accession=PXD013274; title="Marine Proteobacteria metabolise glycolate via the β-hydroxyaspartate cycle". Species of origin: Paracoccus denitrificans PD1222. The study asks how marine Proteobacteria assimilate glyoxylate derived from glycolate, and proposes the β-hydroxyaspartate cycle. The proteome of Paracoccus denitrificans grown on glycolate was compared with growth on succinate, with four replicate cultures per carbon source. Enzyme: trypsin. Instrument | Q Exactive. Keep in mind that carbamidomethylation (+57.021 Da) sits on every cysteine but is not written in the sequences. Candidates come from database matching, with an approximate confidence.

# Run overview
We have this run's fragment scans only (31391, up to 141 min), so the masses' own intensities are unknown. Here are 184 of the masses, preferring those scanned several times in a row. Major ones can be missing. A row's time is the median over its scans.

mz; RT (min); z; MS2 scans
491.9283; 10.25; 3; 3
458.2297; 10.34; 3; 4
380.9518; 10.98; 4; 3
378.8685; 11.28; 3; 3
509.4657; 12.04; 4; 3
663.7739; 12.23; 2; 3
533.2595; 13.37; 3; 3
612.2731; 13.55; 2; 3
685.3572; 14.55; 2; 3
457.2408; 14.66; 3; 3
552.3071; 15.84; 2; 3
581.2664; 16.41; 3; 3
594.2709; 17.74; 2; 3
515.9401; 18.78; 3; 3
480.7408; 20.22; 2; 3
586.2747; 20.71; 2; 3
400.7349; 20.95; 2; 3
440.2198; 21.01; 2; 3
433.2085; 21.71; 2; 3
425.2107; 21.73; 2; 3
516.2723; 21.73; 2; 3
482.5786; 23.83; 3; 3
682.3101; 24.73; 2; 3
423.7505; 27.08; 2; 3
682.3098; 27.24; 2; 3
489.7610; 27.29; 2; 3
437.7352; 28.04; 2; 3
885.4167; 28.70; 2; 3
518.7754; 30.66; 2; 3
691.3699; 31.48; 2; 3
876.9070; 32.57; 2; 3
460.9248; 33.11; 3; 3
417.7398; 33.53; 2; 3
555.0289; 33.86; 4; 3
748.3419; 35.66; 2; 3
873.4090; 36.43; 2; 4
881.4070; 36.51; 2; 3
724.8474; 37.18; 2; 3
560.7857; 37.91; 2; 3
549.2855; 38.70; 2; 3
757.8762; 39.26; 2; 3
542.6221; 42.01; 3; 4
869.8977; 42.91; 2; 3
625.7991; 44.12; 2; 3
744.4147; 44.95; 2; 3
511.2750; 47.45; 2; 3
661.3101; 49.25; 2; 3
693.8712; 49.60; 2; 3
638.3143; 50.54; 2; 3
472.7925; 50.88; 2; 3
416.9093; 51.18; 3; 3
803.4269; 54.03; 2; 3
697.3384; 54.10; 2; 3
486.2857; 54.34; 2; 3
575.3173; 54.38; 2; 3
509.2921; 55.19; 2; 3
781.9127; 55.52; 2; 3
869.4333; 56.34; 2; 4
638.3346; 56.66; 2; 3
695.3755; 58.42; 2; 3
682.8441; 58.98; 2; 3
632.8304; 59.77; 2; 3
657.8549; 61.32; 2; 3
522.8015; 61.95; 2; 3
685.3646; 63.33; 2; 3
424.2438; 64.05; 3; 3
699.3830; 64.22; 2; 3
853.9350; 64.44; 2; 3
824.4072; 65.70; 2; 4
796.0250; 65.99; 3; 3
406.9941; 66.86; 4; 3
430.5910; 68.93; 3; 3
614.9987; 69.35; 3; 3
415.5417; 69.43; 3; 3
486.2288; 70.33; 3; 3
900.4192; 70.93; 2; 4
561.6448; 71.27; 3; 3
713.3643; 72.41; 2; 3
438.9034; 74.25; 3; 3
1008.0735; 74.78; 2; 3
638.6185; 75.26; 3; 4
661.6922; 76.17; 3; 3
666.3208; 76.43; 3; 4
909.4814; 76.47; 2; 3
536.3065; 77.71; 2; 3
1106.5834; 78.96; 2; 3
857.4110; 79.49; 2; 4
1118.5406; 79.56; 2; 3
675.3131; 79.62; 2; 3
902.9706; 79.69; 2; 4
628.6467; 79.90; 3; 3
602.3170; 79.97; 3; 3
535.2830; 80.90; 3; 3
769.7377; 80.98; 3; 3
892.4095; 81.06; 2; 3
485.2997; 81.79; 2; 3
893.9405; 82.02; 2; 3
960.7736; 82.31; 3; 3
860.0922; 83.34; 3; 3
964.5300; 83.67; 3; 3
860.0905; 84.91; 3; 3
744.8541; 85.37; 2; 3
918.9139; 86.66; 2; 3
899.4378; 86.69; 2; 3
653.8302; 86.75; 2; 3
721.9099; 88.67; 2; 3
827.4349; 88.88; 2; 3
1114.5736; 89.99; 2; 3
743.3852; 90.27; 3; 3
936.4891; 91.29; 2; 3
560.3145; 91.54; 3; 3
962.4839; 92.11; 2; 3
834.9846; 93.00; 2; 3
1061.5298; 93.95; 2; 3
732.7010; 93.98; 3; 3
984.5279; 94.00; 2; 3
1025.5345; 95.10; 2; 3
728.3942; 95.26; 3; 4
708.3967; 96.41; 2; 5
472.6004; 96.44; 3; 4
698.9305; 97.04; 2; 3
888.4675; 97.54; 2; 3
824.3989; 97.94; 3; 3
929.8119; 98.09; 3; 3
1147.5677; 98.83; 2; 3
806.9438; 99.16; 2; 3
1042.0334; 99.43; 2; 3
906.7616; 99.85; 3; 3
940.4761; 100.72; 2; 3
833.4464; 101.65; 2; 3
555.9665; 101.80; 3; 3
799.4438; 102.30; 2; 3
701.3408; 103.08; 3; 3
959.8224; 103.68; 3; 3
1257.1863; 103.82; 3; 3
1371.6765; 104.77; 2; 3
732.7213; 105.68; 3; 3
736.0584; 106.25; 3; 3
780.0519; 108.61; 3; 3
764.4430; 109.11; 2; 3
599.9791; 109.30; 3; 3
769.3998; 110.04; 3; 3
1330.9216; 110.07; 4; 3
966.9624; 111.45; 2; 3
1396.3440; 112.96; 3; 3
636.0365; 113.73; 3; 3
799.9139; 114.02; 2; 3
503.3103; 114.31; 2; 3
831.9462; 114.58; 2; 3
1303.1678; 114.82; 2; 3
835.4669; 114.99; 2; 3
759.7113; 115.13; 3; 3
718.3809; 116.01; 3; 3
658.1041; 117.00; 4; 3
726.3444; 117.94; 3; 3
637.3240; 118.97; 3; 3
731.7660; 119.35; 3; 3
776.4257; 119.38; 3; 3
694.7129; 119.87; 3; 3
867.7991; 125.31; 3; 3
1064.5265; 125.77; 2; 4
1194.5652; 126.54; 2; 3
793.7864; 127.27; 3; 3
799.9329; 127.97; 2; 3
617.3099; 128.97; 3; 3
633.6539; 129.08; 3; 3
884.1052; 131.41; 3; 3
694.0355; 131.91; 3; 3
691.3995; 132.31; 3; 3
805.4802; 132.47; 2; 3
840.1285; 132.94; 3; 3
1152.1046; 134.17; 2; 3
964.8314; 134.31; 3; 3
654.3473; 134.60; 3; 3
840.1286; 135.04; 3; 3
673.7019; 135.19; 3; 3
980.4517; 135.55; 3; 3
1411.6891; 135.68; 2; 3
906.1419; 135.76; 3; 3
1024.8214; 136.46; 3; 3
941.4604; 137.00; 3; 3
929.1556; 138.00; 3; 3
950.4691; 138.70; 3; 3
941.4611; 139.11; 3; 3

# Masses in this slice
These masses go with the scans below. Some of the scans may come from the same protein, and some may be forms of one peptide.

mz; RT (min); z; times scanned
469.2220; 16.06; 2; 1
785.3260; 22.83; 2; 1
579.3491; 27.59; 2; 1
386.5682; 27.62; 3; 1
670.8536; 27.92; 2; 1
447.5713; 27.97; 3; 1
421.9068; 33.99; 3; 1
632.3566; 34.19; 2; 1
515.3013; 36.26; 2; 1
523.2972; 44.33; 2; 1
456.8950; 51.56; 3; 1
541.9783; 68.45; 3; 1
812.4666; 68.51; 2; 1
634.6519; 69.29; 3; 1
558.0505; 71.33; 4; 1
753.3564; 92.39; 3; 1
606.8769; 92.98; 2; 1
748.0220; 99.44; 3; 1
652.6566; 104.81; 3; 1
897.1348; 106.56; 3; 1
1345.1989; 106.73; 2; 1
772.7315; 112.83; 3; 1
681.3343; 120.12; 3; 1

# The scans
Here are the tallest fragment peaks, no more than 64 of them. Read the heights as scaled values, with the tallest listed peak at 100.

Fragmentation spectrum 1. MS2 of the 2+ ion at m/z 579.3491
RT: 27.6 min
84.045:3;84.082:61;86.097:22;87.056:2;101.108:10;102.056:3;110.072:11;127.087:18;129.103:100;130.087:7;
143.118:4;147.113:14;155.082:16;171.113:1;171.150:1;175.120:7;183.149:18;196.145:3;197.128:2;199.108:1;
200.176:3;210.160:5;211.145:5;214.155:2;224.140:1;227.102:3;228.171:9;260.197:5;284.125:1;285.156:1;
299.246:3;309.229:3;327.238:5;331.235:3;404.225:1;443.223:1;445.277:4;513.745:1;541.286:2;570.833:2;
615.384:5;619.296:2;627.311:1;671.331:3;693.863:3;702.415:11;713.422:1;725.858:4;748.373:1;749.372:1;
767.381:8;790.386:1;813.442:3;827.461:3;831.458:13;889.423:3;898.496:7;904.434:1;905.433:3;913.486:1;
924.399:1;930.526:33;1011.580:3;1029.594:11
What each peak is: 147.113 = y1 | 260.197 = y2 | 331.235 = y3 | 445.277 = y4 | 615.384 = y6 | 702.415 = y7 | 831.458 = y8 | 930.526 = y9 | 1029.594 = y10 | 228.171 = b2 | 327.238 = b3 | 713.422 = b7 | 827.461 = b8 | 898.496 = b9 | 1011.580 = b10 | 129.103 = y1-H2O | 130.087 = y1-NH3 | 813.442 = y8-H2O | 210.160 = b2-H2O | 211.145 = b2-NH3 | 309.229 = b3-H2O | 101.108 = a1 | 200.176 = a2 | 299.246 = a3 | 570.833 = precursor-NH3(2+) | 285.156 = int(GIN) | 84.045 = immonium E-H2O | 84.082 = immonium K-NH3 | 86.097 = immonium L/I | 87.056 = immonium N | 102.056 = immonium E
Best match: KVVESGINALK
Probability: 0.99
From: Glutamate synthase [NADPH] large chain (Pden_0488, A1AZA6)

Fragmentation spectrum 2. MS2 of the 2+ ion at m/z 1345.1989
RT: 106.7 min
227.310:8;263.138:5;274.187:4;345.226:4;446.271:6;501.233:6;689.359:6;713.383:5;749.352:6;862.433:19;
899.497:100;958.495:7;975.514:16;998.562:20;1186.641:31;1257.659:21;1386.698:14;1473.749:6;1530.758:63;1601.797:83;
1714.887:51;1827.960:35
What each peak is: 274.187 = y2 | 345.226 = y3 | 446.271 = y4 | 689.359 = y6 | 899.497 = y8 | 998.562 = y9 | 1186.641 = y11 | 1257.659 = y12 | 1386.698 = y13 | 1473.749 = y14 | 1530.758 = y15 | 1601.797 = y16 | 1714.887 = y17 | 1827.960 = y18 | 263.138 = b2 | 749.352 = b7 | 862.433 = b8 | 975.514 = b9 | 958.495 = b9-NH3
Best match: YVVTGDNLLIAGSEAGMVPINETAVR
Probability: 0.99
From: Glutamate synthase [NADPH] large chain (Pden_0488, A1AZA6)

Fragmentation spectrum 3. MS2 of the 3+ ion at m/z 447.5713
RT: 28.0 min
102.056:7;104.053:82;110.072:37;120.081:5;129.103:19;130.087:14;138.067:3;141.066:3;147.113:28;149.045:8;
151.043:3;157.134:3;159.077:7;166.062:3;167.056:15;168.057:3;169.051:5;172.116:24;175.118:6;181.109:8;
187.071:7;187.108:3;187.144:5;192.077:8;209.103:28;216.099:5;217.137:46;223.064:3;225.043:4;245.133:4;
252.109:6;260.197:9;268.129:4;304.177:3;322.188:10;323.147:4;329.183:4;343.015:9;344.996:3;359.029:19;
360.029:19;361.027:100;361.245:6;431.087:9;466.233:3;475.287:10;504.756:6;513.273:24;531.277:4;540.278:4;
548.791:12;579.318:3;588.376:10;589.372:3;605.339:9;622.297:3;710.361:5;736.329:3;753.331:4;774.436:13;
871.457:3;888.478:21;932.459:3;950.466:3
What each peak is: 147.113 = y1 | 260.197 = y2 | 361.245 = y3 | 475.287 = y4 | 588.376 = y5 | 774.436 = y7 | 888.478 = y8 | 513.273 = y9(2+) | 548.791 = y10(2+) | 605.339 = y11(2+) | 245.133 = b2 | 753.331 = b7 | 129.103 = y1-H2O | 130.087 = y1-NH3 | 871.457 = y8-NH3 | 504.756 = y9-NH3(2+) | 540.278 = y10-NH3(2+) | 217.137 = a2 | 159.077 = int(GE-CO) | 181.109 = int(AH-CO) | 187.071 = int(GE) | 209.103 = int(AH) | 216.099 = int(NT) | 252.109 = int(HN) | 322.188 = int(LAH) | 323.147 = int(AHN) | 329.183 = int(INT) | 102.056 = immonium E | 104.053 = immonium M | 110.072 = immonium H
Best match: MLAHNGEINTLK
Probability: 0.99
From: Glutamate synthase [NADPH] large chain (Pden_0488, A1AZA6)

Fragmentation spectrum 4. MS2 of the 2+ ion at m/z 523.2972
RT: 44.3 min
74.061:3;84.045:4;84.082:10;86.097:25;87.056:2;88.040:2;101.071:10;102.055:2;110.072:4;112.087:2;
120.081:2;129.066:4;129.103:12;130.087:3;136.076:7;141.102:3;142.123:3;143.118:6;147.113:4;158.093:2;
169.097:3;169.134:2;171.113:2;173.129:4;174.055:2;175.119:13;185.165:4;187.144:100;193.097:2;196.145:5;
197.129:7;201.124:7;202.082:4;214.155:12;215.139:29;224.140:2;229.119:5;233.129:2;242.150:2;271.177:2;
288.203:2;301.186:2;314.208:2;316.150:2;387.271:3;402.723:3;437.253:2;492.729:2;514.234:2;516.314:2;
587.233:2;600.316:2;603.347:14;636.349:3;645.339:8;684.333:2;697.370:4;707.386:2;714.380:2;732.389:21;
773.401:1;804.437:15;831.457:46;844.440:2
What each peak is: 175.119 = y1 | 288.203 = y2 | 387.271 = y3 | 516.314 = y4 | 603.347 = y5 | 732.389 = y6 | 831.457 = y7 | 215.139 = b2 | 314.208 = b3 | 158.093 = y1-NH3 | 271.177 = y2-NH3 | 714.380 = y6-H2O | 197.129 = b2-H2O | 74.061 = a1 | 187.144 = a2 | 201.124 = int(VE-CO) | 229.119 = int(VE) | 316.150 = int(VES) | 84.045 = immonium E-H2O | 86.097 = immonium L/I | 102.055 = immonium E | 112.087 = immonium R-NH3
Best match: TIVESEVLR
Probability: 0.50
Next best: TIVESEVIR (0.50)
From: Glutamate synthase [NADPH] large chain (Pden_0488, A1AZA6)

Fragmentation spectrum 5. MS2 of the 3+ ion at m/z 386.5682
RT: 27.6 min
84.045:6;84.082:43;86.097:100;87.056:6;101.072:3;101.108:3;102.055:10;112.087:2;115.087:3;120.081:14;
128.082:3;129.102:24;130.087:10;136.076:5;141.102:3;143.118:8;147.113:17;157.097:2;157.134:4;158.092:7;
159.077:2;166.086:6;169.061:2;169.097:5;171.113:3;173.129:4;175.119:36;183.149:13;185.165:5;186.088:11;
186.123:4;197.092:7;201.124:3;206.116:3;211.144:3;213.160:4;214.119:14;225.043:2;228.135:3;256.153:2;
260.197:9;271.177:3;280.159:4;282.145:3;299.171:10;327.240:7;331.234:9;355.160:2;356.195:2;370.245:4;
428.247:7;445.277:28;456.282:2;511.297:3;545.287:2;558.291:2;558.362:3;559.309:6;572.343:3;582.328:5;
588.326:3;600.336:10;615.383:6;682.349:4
Same neutral mass as scan 1, in a different charge state and at about the same time. The peaks in common include that scan's b3, y1, y2, y3, y4 and y6.
What each peak is: 147.113 = y1 | 260.197 = y2 | 331.234 = y3 | 445.277 = y4 | 558.362 = y5 | 615.383 = y6 | 327.240 = b3 | 456.282 = b4 | 600.336 = b6 | 129.102 = y1-H2O | 130.087 = y1-NH3 | 428.247 = y4-NH3 | 211.144 = b2-NH3 | 582.328 = b6-H2O | 101.108 = a1 | 572.343 = a6 | 143.118 = int(GI-CO) | 158.092 = int(NA-CO) | 171.113 = int(GI) | 186.088 = int(NA) | 228.135 = int(IN) | 299.171 = int(INA) | 356.195 = int(GINA) | 84.045 = immonium E-H2O | 84.082 = immonium K-NH3 | 86.097 = immonium L/I | 87.056 = immonium N | 102.055 = immonium E
Best match: KVVESGINALK
Probability: 0.99
From: Glutamate synthase [NADPH] large chain (Pden_0488, A1AZA6)

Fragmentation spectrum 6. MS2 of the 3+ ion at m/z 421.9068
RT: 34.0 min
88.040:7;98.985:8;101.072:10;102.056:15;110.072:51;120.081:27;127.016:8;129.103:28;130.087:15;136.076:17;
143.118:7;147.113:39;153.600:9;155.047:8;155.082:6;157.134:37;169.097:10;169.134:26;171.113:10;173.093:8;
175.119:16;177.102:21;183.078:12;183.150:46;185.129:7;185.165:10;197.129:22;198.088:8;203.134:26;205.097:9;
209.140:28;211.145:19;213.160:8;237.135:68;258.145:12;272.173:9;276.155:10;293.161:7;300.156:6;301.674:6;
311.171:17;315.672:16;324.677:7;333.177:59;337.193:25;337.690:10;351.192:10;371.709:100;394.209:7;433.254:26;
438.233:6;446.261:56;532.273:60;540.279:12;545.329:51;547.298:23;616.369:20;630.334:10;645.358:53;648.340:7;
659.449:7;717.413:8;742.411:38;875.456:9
What each peak is: 147.113 = y1 | 276.155 = y2 | 333.177 = y3 | 446.261 = y4 | 545.329 = y5 | 616.369 = y6 | 717.413 = y7 | 237.135 = b2 | 433.254 = b4 | 547.298 = b5 | 324.677 = b6(2+) | 129.103 = y1-H2O | 130.087 = y1-NH3 | 258.145 = y2-H2O | 630.334 = b6-H2O | 315.672 = b6-H2O(2+) | 351.192 = b7-H2O(2+) | 209.140 = a2 | 300.156 = int(LGE) | 311.171 = int(PVN) | 102.056 = immonium E | 110.072 = immonium H
Best match: HVPVNTAVLGEK
Probability: 0.99
From: Glutamate synthase [NADPH] large chain (Pden_0488, A1AZA6)

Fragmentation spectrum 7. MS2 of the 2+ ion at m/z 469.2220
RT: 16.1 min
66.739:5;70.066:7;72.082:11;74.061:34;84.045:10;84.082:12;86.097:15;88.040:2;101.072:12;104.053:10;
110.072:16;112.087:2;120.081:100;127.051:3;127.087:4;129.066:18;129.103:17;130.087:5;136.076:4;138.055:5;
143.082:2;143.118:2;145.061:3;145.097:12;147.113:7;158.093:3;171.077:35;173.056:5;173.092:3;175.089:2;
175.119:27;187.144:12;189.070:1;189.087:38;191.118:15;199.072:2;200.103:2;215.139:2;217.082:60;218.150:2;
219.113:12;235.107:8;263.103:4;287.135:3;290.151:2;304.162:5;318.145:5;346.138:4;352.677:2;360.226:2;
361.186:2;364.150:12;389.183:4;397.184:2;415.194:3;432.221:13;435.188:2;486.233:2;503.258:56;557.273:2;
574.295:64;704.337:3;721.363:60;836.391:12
What each peak is: 175.119 = y1 | 304.162 = y2 | 432.221 = y3 | 503.258 = y4 | 574.295 = y5 | 721.363 = y6 | 361.186 = y6(2+) | 836.391 = y7 | 217.082 = b2 | 364.150 = b3 | 435.188 = b4 | 158.093 = y1-NH3 | 287.135 = y2-NH3 | 415.194 = y3-NH3 | 486.233 = y4-NH3 | 557.273 = y5-NH3 | 704.337 = y6-NH3 | 199.072 = b2-H2O | 346.138 = b3-H2O | 74.061 = a1 | 189.087 = a2 | 143.082 = int(AA) | 191.118 = int(FA-CO) | 200.103 = int(AQ) | 219.113 = int(FA) | 235.107 = int(DF-CO) | 263.103 = int(DF) | 290.151 = int(FAA) | 84.045 = immonium E-H2O | 88.040 = immonium D | 101.072 = immonium Q | 112.087 = immonium R-NH3 | 120.081 = immonium F
Best match: TDFAAQER
Probability: 0.99
From: Glutamate synthase [NADPH] large chain (Pden_0488, A1AZA6)

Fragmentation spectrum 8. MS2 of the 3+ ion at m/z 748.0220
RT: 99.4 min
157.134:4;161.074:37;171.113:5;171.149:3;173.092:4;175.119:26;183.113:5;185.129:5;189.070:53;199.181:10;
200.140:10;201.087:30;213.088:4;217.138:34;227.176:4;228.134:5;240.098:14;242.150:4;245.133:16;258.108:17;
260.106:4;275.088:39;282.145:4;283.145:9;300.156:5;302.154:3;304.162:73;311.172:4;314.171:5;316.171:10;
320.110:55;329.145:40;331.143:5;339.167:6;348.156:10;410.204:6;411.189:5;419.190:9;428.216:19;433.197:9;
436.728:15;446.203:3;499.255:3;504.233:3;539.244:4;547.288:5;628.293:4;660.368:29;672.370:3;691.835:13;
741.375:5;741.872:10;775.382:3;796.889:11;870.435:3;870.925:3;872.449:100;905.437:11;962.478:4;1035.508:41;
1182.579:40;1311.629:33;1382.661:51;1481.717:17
What each peak is: 175.119 = y1 | 304.162 = y2 | 419.190 = y3 | 547.288 = y4 | 660.368 = y5 | 872.449 = y7 | 436.728 = y7(2+) | 1035.508 = y8 | 1182.579 = y9 | 1311.629 = y10 | 1382.661 = y11 | 691.835 = y11(2+) | 1481.717 = y12 | 741.375 = y12(2+) | 905.437 = y15(2+) | 189.070 = b2 | 320.110 = b3 | 433.197 = b4 | 504.233 = b5 | 428.216 = y7-NH3(2+) | 796.889 = y13-NH3(2+) | 161.074 = a2 | 157.134 = int(LA-CO) | 171.113 = int(VA) | 173.092 = int(AE-CO) | 185.129 = int(LA) | 200.140 = int(QV-CO) | 201.087 = int(AE) | 213.088 = int(PD) | 217.138 = int(ML-CO) | 228.134 = int(QV) | 240.098 = int(EQ-H2O) | 245.133 = int(ML) | 258.108 = int(EQ) | 282.145 = int(VAE-H2O) | 300.156 = int(VAE) | 314.171 = int(LAE) | 316.171 = int(MLA) | 329.145 = int(AEQ) | 348.156 = int(AEF)
Best match: GMMLAEQVAEFYPDLKDER
Probability: 0.99
From: Glutamate synthase [NADPH] large chain (Pden_0488, A1AZA6)

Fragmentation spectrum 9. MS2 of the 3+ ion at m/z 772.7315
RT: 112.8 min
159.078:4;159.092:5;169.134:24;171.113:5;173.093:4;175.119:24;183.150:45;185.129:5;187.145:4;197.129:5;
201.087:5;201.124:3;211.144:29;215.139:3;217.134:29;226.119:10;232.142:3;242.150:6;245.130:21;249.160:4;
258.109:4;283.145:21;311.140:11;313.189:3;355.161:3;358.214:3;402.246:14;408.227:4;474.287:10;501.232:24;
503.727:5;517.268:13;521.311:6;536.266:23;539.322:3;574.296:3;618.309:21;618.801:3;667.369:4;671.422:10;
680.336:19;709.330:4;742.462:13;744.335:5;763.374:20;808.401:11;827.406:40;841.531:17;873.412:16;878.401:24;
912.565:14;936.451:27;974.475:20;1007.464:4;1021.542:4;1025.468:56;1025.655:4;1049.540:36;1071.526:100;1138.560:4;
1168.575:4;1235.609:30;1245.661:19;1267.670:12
What each peak is: 175.119 = y1 | 402.246 = y3 | 517.268 = y4 | 680.336 = y5 | 827.406 = y6 | 974.475 = y7 | 1071.526 = y8 | 536.266 = y8(2+) | 159.078 = b2 | 709.330 = b8 | 808.401 = b9 | 936.451 = b10 | 1049.540 = b11 | 1245.661 = b13 | 1021.542 = a11 | 242.150 = int(AGI)
Best match: TGDGAGIHVQIPVPFFYDQVR
Probability: 0.99
From: Glutamate synthase [NADPH] large chain (Pden_0488, A1AZA6)

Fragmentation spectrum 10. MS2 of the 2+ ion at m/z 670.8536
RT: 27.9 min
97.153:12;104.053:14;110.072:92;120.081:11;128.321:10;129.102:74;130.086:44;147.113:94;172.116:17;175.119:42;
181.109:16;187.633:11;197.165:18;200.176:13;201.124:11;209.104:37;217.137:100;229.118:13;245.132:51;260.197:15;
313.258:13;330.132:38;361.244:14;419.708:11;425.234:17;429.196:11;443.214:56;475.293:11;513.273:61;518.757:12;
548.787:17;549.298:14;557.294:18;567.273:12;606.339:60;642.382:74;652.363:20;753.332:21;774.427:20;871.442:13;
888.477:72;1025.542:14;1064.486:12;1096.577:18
Same neutral mass as scan 3, at another charge and at about the same time. The peaks in common include scan 3's y1, y2, y3, y4, y7, y8, y9(2+) and y10(2+).
What each peak is: 147.113 = y1 | 260.197 = y2 | 361.244 = y3 | 475.293 = y4 | 774.427 = y7 | 888.477 = y8 | 1025.542 = y9 | 513.273 = y9(2+) | 1096.577 = y10 | 548.787 = y10(2+) | 245.132 = b2 | 567.273 = b5 | 753.332 = b7 | 129.102 = y1-H2O | 130.086 = y1-NH3 | 871.442 = y8-NH3 | 1064.486 = b10-NH3 | 217.137 = a2 | 181.109 = int(AH-CO) | 209.104 = int(AH) | 104.053 = immonium M | 110.072 = immonium H
Best match: MLAHNGEINTLK
Probability: 0.99
From: Glutamate synthase [NADPH] large chain (Pden_0488, A1AZA6)

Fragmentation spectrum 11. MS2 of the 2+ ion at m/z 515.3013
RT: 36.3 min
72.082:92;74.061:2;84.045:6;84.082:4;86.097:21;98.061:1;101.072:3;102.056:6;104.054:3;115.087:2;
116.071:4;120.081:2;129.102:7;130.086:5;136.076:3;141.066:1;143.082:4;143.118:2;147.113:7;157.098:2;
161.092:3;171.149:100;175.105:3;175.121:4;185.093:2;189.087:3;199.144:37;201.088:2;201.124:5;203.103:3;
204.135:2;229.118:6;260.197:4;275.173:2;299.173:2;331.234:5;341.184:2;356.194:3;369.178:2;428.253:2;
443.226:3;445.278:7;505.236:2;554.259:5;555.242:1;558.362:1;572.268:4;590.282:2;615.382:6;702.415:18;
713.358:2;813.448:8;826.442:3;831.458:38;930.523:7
Compared with scan 5, the neutral mass is about 128.09 Da lighter. Shared peaks include scan 5's y1, y2, y3, y4, y5 and y6. Moved by the same mass: scan 5's b3 to 199.144 (b2 here).
What each peak is: 147.113 = y1 | 260.197 = y2 | 331.234 = y3 | 445.278 = y4 | 558.362 = y5 | 615.382 = y6 | 702.415 = y7 | 831.458 = y8 | 930.523 = y9 | 199.144 = b2 | 129.102 = y1-H2O | 130.086 = y1-NH3 | 428.253 = y4-NH3 | 813.448 = y8-H2O | 171.149 = a2 | 201.124 = int(VE-CO) | 229.118 = int(VE) | 299.173 = int(INA) | 356.194 = int(GINA) | 72.082 = immonium V | 84.045 = immonium E-H2O | 84.082 = immonium K-NH3 | 86.097 = immonium L/I | 102.056 = immonium E
Best match: VVESGINALK
Probability: 0.99
From: Glutamate synthase [NADPH] large chain (Pden_0488, A1AZA6)

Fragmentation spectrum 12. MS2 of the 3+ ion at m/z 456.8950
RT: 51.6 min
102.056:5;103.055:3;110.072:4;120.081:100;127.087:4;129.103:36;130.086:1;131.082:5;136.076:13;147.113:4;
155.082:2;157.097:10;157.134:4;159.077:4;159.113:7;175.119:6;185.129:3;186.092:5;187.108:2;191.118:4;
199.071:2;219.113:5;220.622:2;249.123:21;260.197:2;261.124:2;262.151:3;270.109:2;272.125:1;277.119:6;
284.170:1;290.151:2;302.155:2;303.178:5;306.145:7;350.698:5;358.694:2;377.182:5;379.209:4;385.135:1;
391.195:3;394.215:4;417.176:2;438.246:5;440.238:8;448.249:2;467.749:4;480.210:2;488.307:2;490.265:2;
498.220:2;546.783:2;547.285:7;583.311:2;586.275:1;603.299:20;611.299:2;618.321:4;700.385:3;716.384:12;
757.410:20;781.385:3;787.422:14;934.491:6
What each peak is: 175.119 = y1 | 303.178 = y2 | 440.238 = y3 | 220.622 = y3(2+) | 603.299 = y4 | 302.155 = y4(2+) | 716.384 = y5 | 358.694 = y5(2+) | 787.422 = y6 | 394.215 = y6(2+) | 934.491 = y7 | 467.749 = y7(2+) | 546.783 = y9(2+) | 611.299 = y10(2+) | 277.119 = b2 | 586.275 = y4-NH3 | 417.176 = b4-H2O | 249.123 = a2 | 131.082 = int(SA-CO) | 157.134 = int(AI-CO) | 159.077 = int(SA) | 185.129 = int(AI) | 191.118 = int(AF-CO) | 219.113 = int(AF) | 290.151 = int(AFA) | 306.145 = int(SAF) | 377.182 = int(SAFA) | 102.056 = immonium E | 110.072 = immonium H | 120.081 = immonium F | 136.076 = immonium Y
Best match: FESAFAIYHQR
Probability: 0.99
From: Glutamate synthase [NADPH] large chain (Pden_0488, A1AZA6)

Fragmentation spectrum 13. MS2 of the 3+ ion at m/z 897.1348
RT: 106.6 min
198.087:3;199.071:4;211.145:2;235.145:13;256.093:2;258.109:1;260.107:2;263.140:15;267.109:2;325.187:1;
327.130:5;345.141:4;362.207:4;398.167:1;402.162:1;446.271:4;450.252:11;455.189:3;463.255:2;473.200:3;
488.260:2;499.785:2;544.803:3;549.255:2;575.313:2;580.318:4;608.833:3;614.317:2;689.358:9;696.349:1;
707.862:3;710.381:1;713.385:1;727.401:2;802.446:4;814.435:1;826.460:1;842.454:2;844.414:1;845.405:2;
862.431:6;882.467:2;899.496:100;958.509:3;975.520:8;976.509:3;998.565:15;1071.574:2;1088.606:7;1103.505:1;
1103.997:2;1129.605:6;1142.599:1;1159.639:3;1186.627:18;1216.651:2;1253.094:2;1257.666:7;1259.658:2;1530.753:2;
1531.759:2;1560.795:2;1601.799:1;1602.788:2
Same neutral mass as scan 2, in a different charge state and at about the same time. Shared peaks include that scan's y4, y6, y8, y9, y11, y12, y15 and y16.
What each peak is: 446.271 = y4 | 575.313 = y5 | 689.358 = y6 | 802.446 = y7 | 899.496 = y8 | 450.252 = y8(2+) | 998.565 = y9 | 499.785 = y9(2+) | 1129.605 = y10 | 1186.627 = y11 | 1257.666 = y12 | 1530.753 = y15 | 1601.799 = y16 | 263.140 = b2 | 362.207 = b3 | 463.255 = b4 | 862.431 = b8 | 975.520 = b9 | 1088.606 = b10 | 1159.639 = b11 | 1216.651 = b12 | 1560.795 = b16 | 882.467 = y8-NH3 | 844.414 = b8-H2O | 845.405 = b8-NH3 | 1071.574 = b10-NH3 | 235.145 = a2 | 211.145 = int(PI) | 258.109 = int(EAG) | 260.107 = int(AGM) | 325.187 = int(PIN) | 327.130 = int(NET-H2O) | 345.141 = int(NET) | 1531.759 = y15 13C
Best match: YVVTGDNLLIAGSEAGMVPINETAVR
Probability: 0.99
From: Glutamate synthase [NADPH] large chain (Pden_0488, A1AZA6)

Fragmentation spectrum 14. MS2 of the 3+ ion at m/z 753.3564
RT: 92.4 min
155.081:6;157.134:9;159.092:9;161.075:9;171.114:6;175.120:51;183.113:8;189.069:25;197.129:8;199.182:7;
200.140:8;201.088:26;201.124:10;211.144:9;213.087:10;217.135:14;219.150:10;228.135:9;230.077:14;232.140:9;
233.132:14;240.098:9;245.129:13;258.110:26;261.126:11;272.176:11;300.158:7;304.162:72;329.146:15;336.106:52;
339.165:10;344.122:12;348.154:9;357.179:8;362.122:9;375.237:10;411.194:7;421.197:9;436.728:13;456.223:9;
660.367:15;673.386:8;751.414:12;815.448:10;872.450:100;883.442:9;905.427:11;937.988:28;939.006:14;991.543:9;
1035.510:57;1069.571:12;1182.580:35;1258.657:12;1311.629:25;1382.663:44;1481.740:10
Relative to scan 8, this peptide measures about 16.00 Da heavier. Shared peaks include that scan's y7, y7(2+), y8, y9, y10, y11, y12 and y15(2+). Shifted by that mass: scan 8's b3 to 336.106.
What each peak is: 175.120 = y1 | 304.162 = y2 | 660.367 = y5 | 872.450 = y7 | 436.728 = y7(2+) | 1035.510 = y8 | 1182.580 = y9 | 1311.629 = y10 | 1382.663 = y11 | 1481.740 = y12 | 905.427 = y15(2+) | 189.069 = b2 | 336.106 = b3 | 161.075 = a2 | 171.114 = int(VA) | 200.140 = int(QV-CO) | 201.088 = int(AE) | 213.087 = int(PD) | 228.135 = int(QV) | 233.132 = int(M[+15.9949]L-CO) | 240.098 = int(EQ-H2O) | 258.110 = int(EQ) | 261.126 = int(M[+15.9949]L) | 300.158 = int(VAE) | 329.146 = int(AEQ) | 339.165 = int(EQV-H2O) | 348.154 = int(AEF) | 357.179 = int(EQV)
Best match: GMM[+15.9949]LAEQVAEFYPDLKDER
Probability: 0.95
From: Glutamate synthase [NADPH] large chain (Pden_0488, A1AZA6)

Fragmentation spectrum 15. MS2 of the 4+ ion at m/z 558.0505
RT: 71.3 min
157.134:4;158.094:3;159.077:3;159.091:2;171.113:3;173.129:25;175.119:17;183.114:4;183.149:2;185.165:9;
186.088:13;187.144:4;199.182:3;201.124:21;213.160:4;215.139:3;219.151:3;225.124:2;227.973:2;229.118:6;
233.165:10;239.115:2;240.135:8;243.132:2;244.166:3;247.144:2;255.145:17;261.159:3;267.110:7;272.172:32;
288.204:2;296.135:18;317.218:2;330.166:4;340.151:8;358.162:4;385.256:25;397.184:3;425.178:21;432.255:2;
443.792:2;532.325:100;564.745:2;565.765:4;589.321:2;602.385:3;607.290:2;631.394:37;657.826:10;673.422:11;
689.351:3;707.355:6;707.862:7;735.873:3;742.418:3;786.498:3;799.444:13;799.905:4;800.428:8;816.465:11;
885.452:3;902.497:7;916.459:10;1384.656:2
What each peak is: 175.119 = y1 | 272.172 = y2 | 385.256 = y3 | 532.325 = y4 | 631.394 = y5 | 159.077 = b2 | 296.135 = b3 | 425.178 = b4 | 565.765 = b10(2+) | 657.826 = b12(2+) | 707.355 = b13(2+) | 735.873 = b14(2+) | 799.905 = b15(2+) | 158.094 = y1-NH3 | 255.145 = y2-NH3 | 799.444 = y7-NH3 | 397.184 = a4 | 171.113 = int(AV) | 186.088 = int(GQ) | 219.151 = int(VF-CO) | 233.165 = int(FL-CO) | 239.115 = int(HE-CO) | 247.144 = int(VF) | 261.159 = int(FL) | 267.110 = int(HE) | 707.862 = b13(2+) 13C
Best match: TGHEPDHDKLIAVGQVFLPR
Probability: 0.99
From: Glutamate synthase [NADPH] large chain (Pden_0488, A1AZA6)

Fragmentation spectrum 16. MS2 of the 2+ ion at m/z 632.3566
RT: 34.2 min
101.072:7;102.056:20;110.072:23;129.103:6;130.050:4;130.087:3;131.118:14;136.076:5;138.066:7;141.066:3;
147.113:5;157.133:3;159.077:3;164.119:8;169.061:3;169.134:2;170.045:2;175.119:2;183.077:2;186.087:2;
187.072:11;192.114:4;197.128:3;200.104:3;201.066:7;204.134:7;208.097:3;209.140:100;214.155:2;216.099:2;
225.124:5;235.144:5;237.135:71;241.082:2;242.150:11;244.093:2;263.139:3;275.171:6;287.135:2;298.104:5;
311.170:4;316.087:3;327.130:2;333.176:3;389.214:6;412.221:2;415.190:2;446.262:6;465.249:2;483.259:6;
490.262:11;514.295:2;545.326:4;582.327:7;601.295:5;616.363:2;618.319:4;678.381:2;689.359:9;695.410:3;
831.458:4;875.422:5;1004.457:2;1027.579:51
The same neutral mass as scan 6, at another charge and at about the same time. Recurring here: that scan's b2, y1, y3, y4, y5 and y6.
What each peak is: 147.113 = y1 | 333.176 = y3 | 446.262 = y4 | 545.326 = y5 | 616.363 = y6 | 831.458 = y8 | 1027.579 = y10 | 514.295 = y10(2+) | 237.135 = b2 | 129.103 = y1-H2O | 130.087 = y1-NH3 | 209.140 = a2 | 159.077 = int(GE-CO) | 169.061 = int(GE-H2O) | 169.134 = int(VP-CO) | 187.072 = int(GE) | 197.128 = int(VP) | 216.099 = int(NT) | 287.135 = int(NTA) | 311.170 = int(PVN) | 412.221 = int(PVNT) | 483.259 = int(PVNTA) | 582.327 = int(PVNTAV) | 102.056 = immonium E | 110.072 = immonium H
Best match: HVPVNTAVLGEK
Probability: 0.99
From: Glutamate synthase [NADPH] large chain (Pden_0488, A1AZA6)

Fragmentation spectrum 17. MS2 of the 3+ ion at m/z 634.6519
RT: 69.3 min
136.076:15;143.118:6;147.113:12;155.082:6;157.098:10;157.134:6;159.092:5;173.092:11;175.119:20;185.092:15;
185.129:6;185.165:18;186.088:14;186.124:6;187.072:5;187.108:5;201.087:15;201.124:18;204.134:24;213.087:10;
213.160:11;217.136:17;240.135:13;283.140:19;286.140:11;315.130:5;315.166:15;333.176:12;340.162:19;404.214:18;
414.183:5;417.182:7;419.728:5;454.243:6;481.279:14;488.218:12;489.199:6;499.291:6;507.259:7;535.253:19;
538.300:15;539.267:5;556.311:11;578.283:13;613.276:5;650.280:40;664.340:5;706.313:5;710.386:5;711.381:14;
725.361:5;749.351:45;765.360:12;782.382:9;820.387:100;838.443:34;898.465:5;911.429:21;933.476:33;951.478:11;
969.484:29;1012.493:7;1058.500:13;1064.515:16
What each peak is: 147.113 = y1 | 204.134 = y2 | 333.176 = y3 | 404.214 = y4 | 535.253 = y5 | 650.280 = y6 | 749.351 = y7 | 820.387 = y8 | 933.476 = y9 | 1064.515 = y10 | 315.166 = b3 | 499.291 = b5 | 556.311 = b6 | 710.386 = b8 | 838.443 = b9 | 419.728 = b9(2+) | 969.484 = b10 | 186.124 = y2-H2O | 187.108 = y2-NH3 | 240.135 = b2-H2O | 185.092 = b4-NH3(2+) | 481.279 = b5-H2O | 538.300 = b6-H2O | 951.478 = b10-H2O | 155.082 = int(GP) | 157.134 = int(AL-CO) | 173.092 = int(AE-CO) | 185.129 = int(AL) | 186.088 = int(GQ) | 187.072 = int(EG) | 201.087 = int(AE) | 283.140 = int(PGQ) | 286.140 = int(AVD) | 340.162 = int(GPGQ) | 414.183 = int(PGQM) | 417.182 = int(AVDM)
Best match: EKGALGPGQMIAVDMAEGK
Probability: 0.99
From: Glutamate synthase [NADPH] large chain (Pden_0488, A1AZA6)

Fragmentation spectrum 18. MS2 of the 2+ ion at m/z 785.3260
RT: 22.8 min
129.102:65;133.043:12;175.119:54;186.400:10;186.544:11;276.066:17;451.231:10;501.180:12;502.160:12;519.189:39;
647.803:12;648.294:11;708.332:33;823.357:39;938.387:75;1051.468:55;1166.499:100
What each peak is: 175.119 = y1 | 451.231 = y3 | 708.332 = y5 | 823.357 = y6 | 938.387 = y7 | 1051.468 = y8 | 1166.499 = y9 | 647.803 = y10(2+) | 276.066 = b2 | 519.189 = b4 | 501.180 = b4-H2O | 502.160 = b4-NH3 | 133.043 = a1
Best match: CDKDIDDEQFER
Probability: 0.99
From: Glutamate synthase [NADPH] large chain (Pden_0488, A1AZA6)

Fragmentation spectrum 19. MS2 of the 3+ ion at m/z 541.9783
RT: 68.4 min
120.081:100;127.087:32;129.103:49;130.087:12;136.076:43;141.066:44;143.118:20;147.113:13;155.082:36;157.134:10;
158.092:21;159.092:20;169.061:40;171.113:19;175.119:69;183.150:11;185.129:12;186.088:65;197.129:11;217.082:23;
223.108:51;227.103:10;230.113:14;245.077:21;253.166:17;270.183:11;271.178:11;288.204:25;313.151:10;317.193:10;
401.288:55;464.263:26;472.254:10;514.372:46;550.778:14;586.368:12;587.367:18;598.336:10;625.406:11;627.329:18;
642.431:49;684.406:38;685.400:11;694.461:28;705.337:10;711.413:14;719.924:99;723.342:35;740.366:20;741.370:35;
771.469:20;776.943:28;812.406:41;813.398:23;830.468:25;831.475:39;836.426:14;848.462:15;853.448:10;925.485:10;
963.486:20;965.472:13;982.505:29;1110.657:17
What each peak is: 175.119 = y1 | 288.204 = y2 | 401.288 = y3 | 514.372 = y4 | 642.431 = y5 | 771.469 = y6 | 1110.657 = y9 | 684.406 = y11(2+) | 719.924 = y12(2+) | 776.943 = y13(2+) | 186.088 = b2 | 740.366 = b7 | 853.448 = b8 | 982.505 = b9 | 271.178 = y2-NH3 | 625.406 = y5-NH3 | 711.413 = y12-NH3(2+) | 169.061 = b2-NH3 | 723.342 = b7-NH3 | 836.426 = b8-NH3 | 965.472 = b9-NH3 | 158.092 = a2 | 227.103 = int(PE)
Best match: ANATRPEIEQILIR
Probability: 0.99
From: Glutamate synthase [NADPH] large chain (Pden_0488, A1AZA6)

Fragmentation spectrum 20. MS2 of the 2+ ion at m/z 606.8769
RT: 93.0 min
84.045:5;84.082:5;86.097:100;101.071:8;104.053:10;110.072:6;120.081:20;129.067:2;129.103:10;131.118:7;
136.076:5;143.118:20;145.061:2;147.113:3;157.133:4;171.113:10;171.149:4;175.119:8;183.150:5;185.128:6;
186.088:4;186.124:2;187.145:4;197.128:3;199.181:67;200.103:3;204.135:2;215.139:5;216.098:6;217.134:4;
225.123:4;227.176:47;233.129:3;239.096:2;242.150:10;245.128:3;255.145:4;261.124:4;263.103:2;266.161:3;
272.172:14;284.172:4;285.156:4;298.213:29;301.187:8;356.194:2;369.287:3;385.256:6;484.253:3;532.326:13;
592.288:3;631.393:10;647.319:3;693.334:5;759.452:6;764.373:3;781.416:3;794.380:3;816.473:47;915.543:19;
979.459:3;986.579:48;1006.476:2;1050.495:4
Relative to scan 15, the neutral mass is about 1016.43 Da lighter. Shared peaks include scan 15's y1, y2, y3, y4 and y5.
What each peak is: 175.119 = y1 | 272.172 = y2 | 385.256 = y3 | 532.326 = y4 | 631.393 = y5 | 759.452 = y6 | 816.473 = y7 | 915.543 = y8 | 986.579 = y9 | 227.176 = b2 | 298.213 = b3 | 255.145 = y2-NH3 | 199.181 = a2 | 143.118 = int(AV-CO) | 157.133 = int(IA-CO) | 171.113 = int(AV) | 185.128 = int(IA) | 186.088 = int(GQ) | 285.156 = int(VGQ) | 356.194 = int(AVGQ) | 84.045 = immonium Q-NH3 | 86.097 = immonium L/I | 101.071 = immonium Q | 120.081 = immonium F
Best match: LIAVGQVFLPR
Probability: 0.99
From: Glutamate synthase [NADPH] large chain (Pden_0488, A1AZA6)
Probably co-isolated: IQLTLAQAGQFYAEHK [z=3] - 147.113 = y1 | 242.150 = b2 | 284.172 = y2 | 484.253 = y4 | 647.319 = y5 | 794.380 = y6 | 979.459 = y8 | 1050.495 = y9

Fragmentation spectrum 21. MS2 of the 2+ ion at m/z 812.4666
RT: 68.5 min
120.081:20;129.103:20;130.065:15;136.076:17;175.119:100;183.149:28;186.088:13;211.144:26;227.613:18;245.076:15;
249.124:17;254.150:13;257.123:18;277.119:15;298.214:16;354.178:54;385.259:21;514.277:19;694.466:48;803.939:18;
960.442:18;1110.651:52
The same neutral mass as scan 19, at another charge and at about the same time. The peaks in common include that scan's b2, y1 and y9.
What each peak is: 175.119 = y1 | 1110.651 = y9 | 186.088 = b2 | 257.123 = b3 | 514.277 = b5 | 803.939 = precursor-NH3(2+)
Best match: ANATRPEIEQILIR
Probability: 0.90
From: Glutamate synthase [NADPH] large chain (Pden_0488, A1AZA6)

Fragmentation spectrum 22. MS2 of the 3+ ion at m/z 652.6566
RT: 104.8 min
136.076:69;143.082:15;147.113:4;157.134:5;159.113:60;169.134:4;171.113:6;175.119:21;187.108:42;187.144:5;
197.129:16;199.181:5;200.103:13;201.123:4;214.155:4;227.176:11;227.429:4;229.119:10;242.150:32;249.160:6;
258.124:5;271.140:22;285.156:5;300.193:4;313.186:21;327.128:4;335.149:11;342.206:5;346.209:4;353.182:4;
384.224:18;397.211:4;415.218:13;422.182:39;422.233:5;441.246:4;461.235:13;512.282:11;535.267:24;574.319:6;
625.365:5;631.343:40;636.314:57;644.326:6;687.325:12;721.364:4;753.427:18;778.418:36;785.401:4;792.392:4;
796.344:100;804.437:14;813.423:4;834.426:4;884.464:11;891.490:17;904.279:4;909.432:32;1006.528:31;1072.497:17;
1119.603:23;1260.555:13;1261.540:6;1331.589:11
What each peak is: 175.119 = y1 | 335.149 = y2 | 422.182 = y3 | 535.267 = y4 | 636.314 = y5 | 796.344 = y6 | 909.432 = y7 | 1072.497 = y8 | 1260.555 = y10 | 1331.589 = y11 | 143.082 = b2 | 242.150 = b3 | 313.186 = b4 | 384.224 = b5 | 512.282 = b6 | 625.365 = b7 | 753.427 = b9 | 884.464 = b10 | 214.155 = a3 | 171.113 = int(AV) | 200.103 = int(AQ) | 201.123 = int(LS) | 271.140 = int(AAQ) | 136.076 = immonium Y
Best match: AAVAAQIAGMYICTLSCR
Probability: 0.99
From: Glutamate synthase [NADPH] large chain (Pden_0488, A1AZA6)

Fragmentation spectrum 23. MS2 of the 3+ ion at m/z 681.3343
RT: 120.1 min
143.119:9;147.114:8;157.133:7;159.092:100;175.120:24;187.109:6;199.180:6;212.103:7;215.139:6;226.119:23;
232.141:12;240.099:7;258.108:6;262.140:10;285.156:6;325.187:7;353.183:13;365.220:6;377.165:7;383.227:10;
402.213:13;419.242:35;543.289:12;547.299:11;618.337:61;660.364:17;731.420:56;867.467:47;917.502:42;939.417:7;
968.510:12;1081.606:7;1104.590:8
What each peak is: 175.120 = y1 | 419.242 = y3 | 547.299 = y4 | 618.337 = y5 | 731.420 = y6 | 917.502 = y7 | 939.417 = b8 | 402.213 = y3-NH3 | 226.119 = int(PQ) | 159.092 = immonium W
Best match: YSTNTFPQWWLAQPFR
Probability: 0.90
From: Glutamate synthase [NADPH] large chain (Pden_0488, A1AZA6)

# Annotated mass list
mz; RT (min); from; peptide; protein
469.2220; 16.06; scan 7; TDFAAQER; Glutamate synthase [NADPH] large chain (A1AZA6)
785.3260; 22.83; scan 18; CDKDIDDEQFER; Glutamate synthase [NADPH] large chain (A1AZA6)
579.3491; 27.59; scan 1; KVVESGINALK; Glutamate synthase [NADPH] large chain (A1AZA6)
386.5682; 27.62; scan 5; KVVESGINALK; Glutamate synthase [NADPH] large chain (A1AZA6)
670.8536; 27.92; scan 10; MLAHNGEINTLK; Glutamate synthase [NADPH] large chain (A1AZA6)
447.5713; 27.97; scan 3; MLAHNGEINTLK; Glutamate synthase [NADPH] large chain (A1AZA6)
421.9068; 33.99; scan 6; HVPVNTAVLGEK; Glutamate synthase [NADPH] large chain (A1AZA6)
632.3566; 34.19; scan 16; HVPVNTAVLGEK; Glutamate synthase [NADPH] large chain (A1AZA6)
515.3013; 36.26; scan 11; VVESGINALK; Glutamate synthase [NADPH] large chain (A1AZA6)
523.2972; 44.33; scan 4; TIVESEVLR (I or L uncertain); Glutamate synthase [NADPH] large chain (A1AZA6)
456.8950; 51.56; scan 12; FESAFAIYHQR; Glutamate synthase [NADPH] large chain (A1AZA6)
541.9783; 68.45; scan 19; ANATRPEIEQILIR; Glutamate synthase [NADPH] large chain (A1AZA6)
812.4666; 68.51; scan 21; ANATRPEIEQILIR; Glutamate synthase [NADPH] large chain (A1AZA6)
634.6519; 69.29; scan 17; EKGALGPGQMIAVDMAEGK; Glutamate synthase [NADPH] large chain (A1AZA6)
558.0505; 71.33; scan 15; TGHEPDHDKLIAVGQVFLPR; Glutamate synthase [NADPH] large chain (A1AZA6)
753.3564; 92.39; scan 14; GMM[+15.9949]LAEQVAEFYPDLKDER; Glutamate synthase [NADPH] large chain (A1AZA6)
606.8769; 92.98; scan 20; LIAVGQVFLPR; Glutamate synthase [NADPH] large chain (A1AZA6)
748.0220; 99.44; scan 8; GMMLAEQVAEFYPDLKDER; Glutamate synthase [NADPH] large chain (A1AZA6)
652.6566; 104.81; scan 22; AAVAAQIAGMYICTLSCR; Glutamate synthase [NADPH] large chain (A1AZA6)
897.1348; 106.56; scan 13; YVVTGDNLLIAGSEAGMVPINETAVR; Glutamate synthase [NADPH] large chain (A1AZA6)
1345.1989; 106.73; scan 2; YVVTGDNLLIAGSEAGMVPINETAVR; Glutamate synthase [NADPH] large chain (A1AZA6)
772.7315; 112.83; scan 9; TGDGAGIHVQIPVPFFYDQVR; Glutamate synthase [NADPH] large chain (A1AZA6)
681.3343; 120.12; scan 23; YSTNTFPQWWLAQPFR; Glutamate synthase [NADPH] large chain (A1AZA6)

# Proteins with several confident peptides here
- Scans 1, 2, 3, 4, 5, 6, 7, 8, 9, 10, 11, 12, 13, 14, 15, 16, 17, 18, 19, 20, 21, 22 and 23: 17 peptides of Glutamate synthase [NADPH] large chain (Pden_0488, A1AZA6). These scans cover residues 50-60, 74-94, 96-123, 126-134, 144-181, 193-210, 216-273 and 391-435 of its 1516 residues.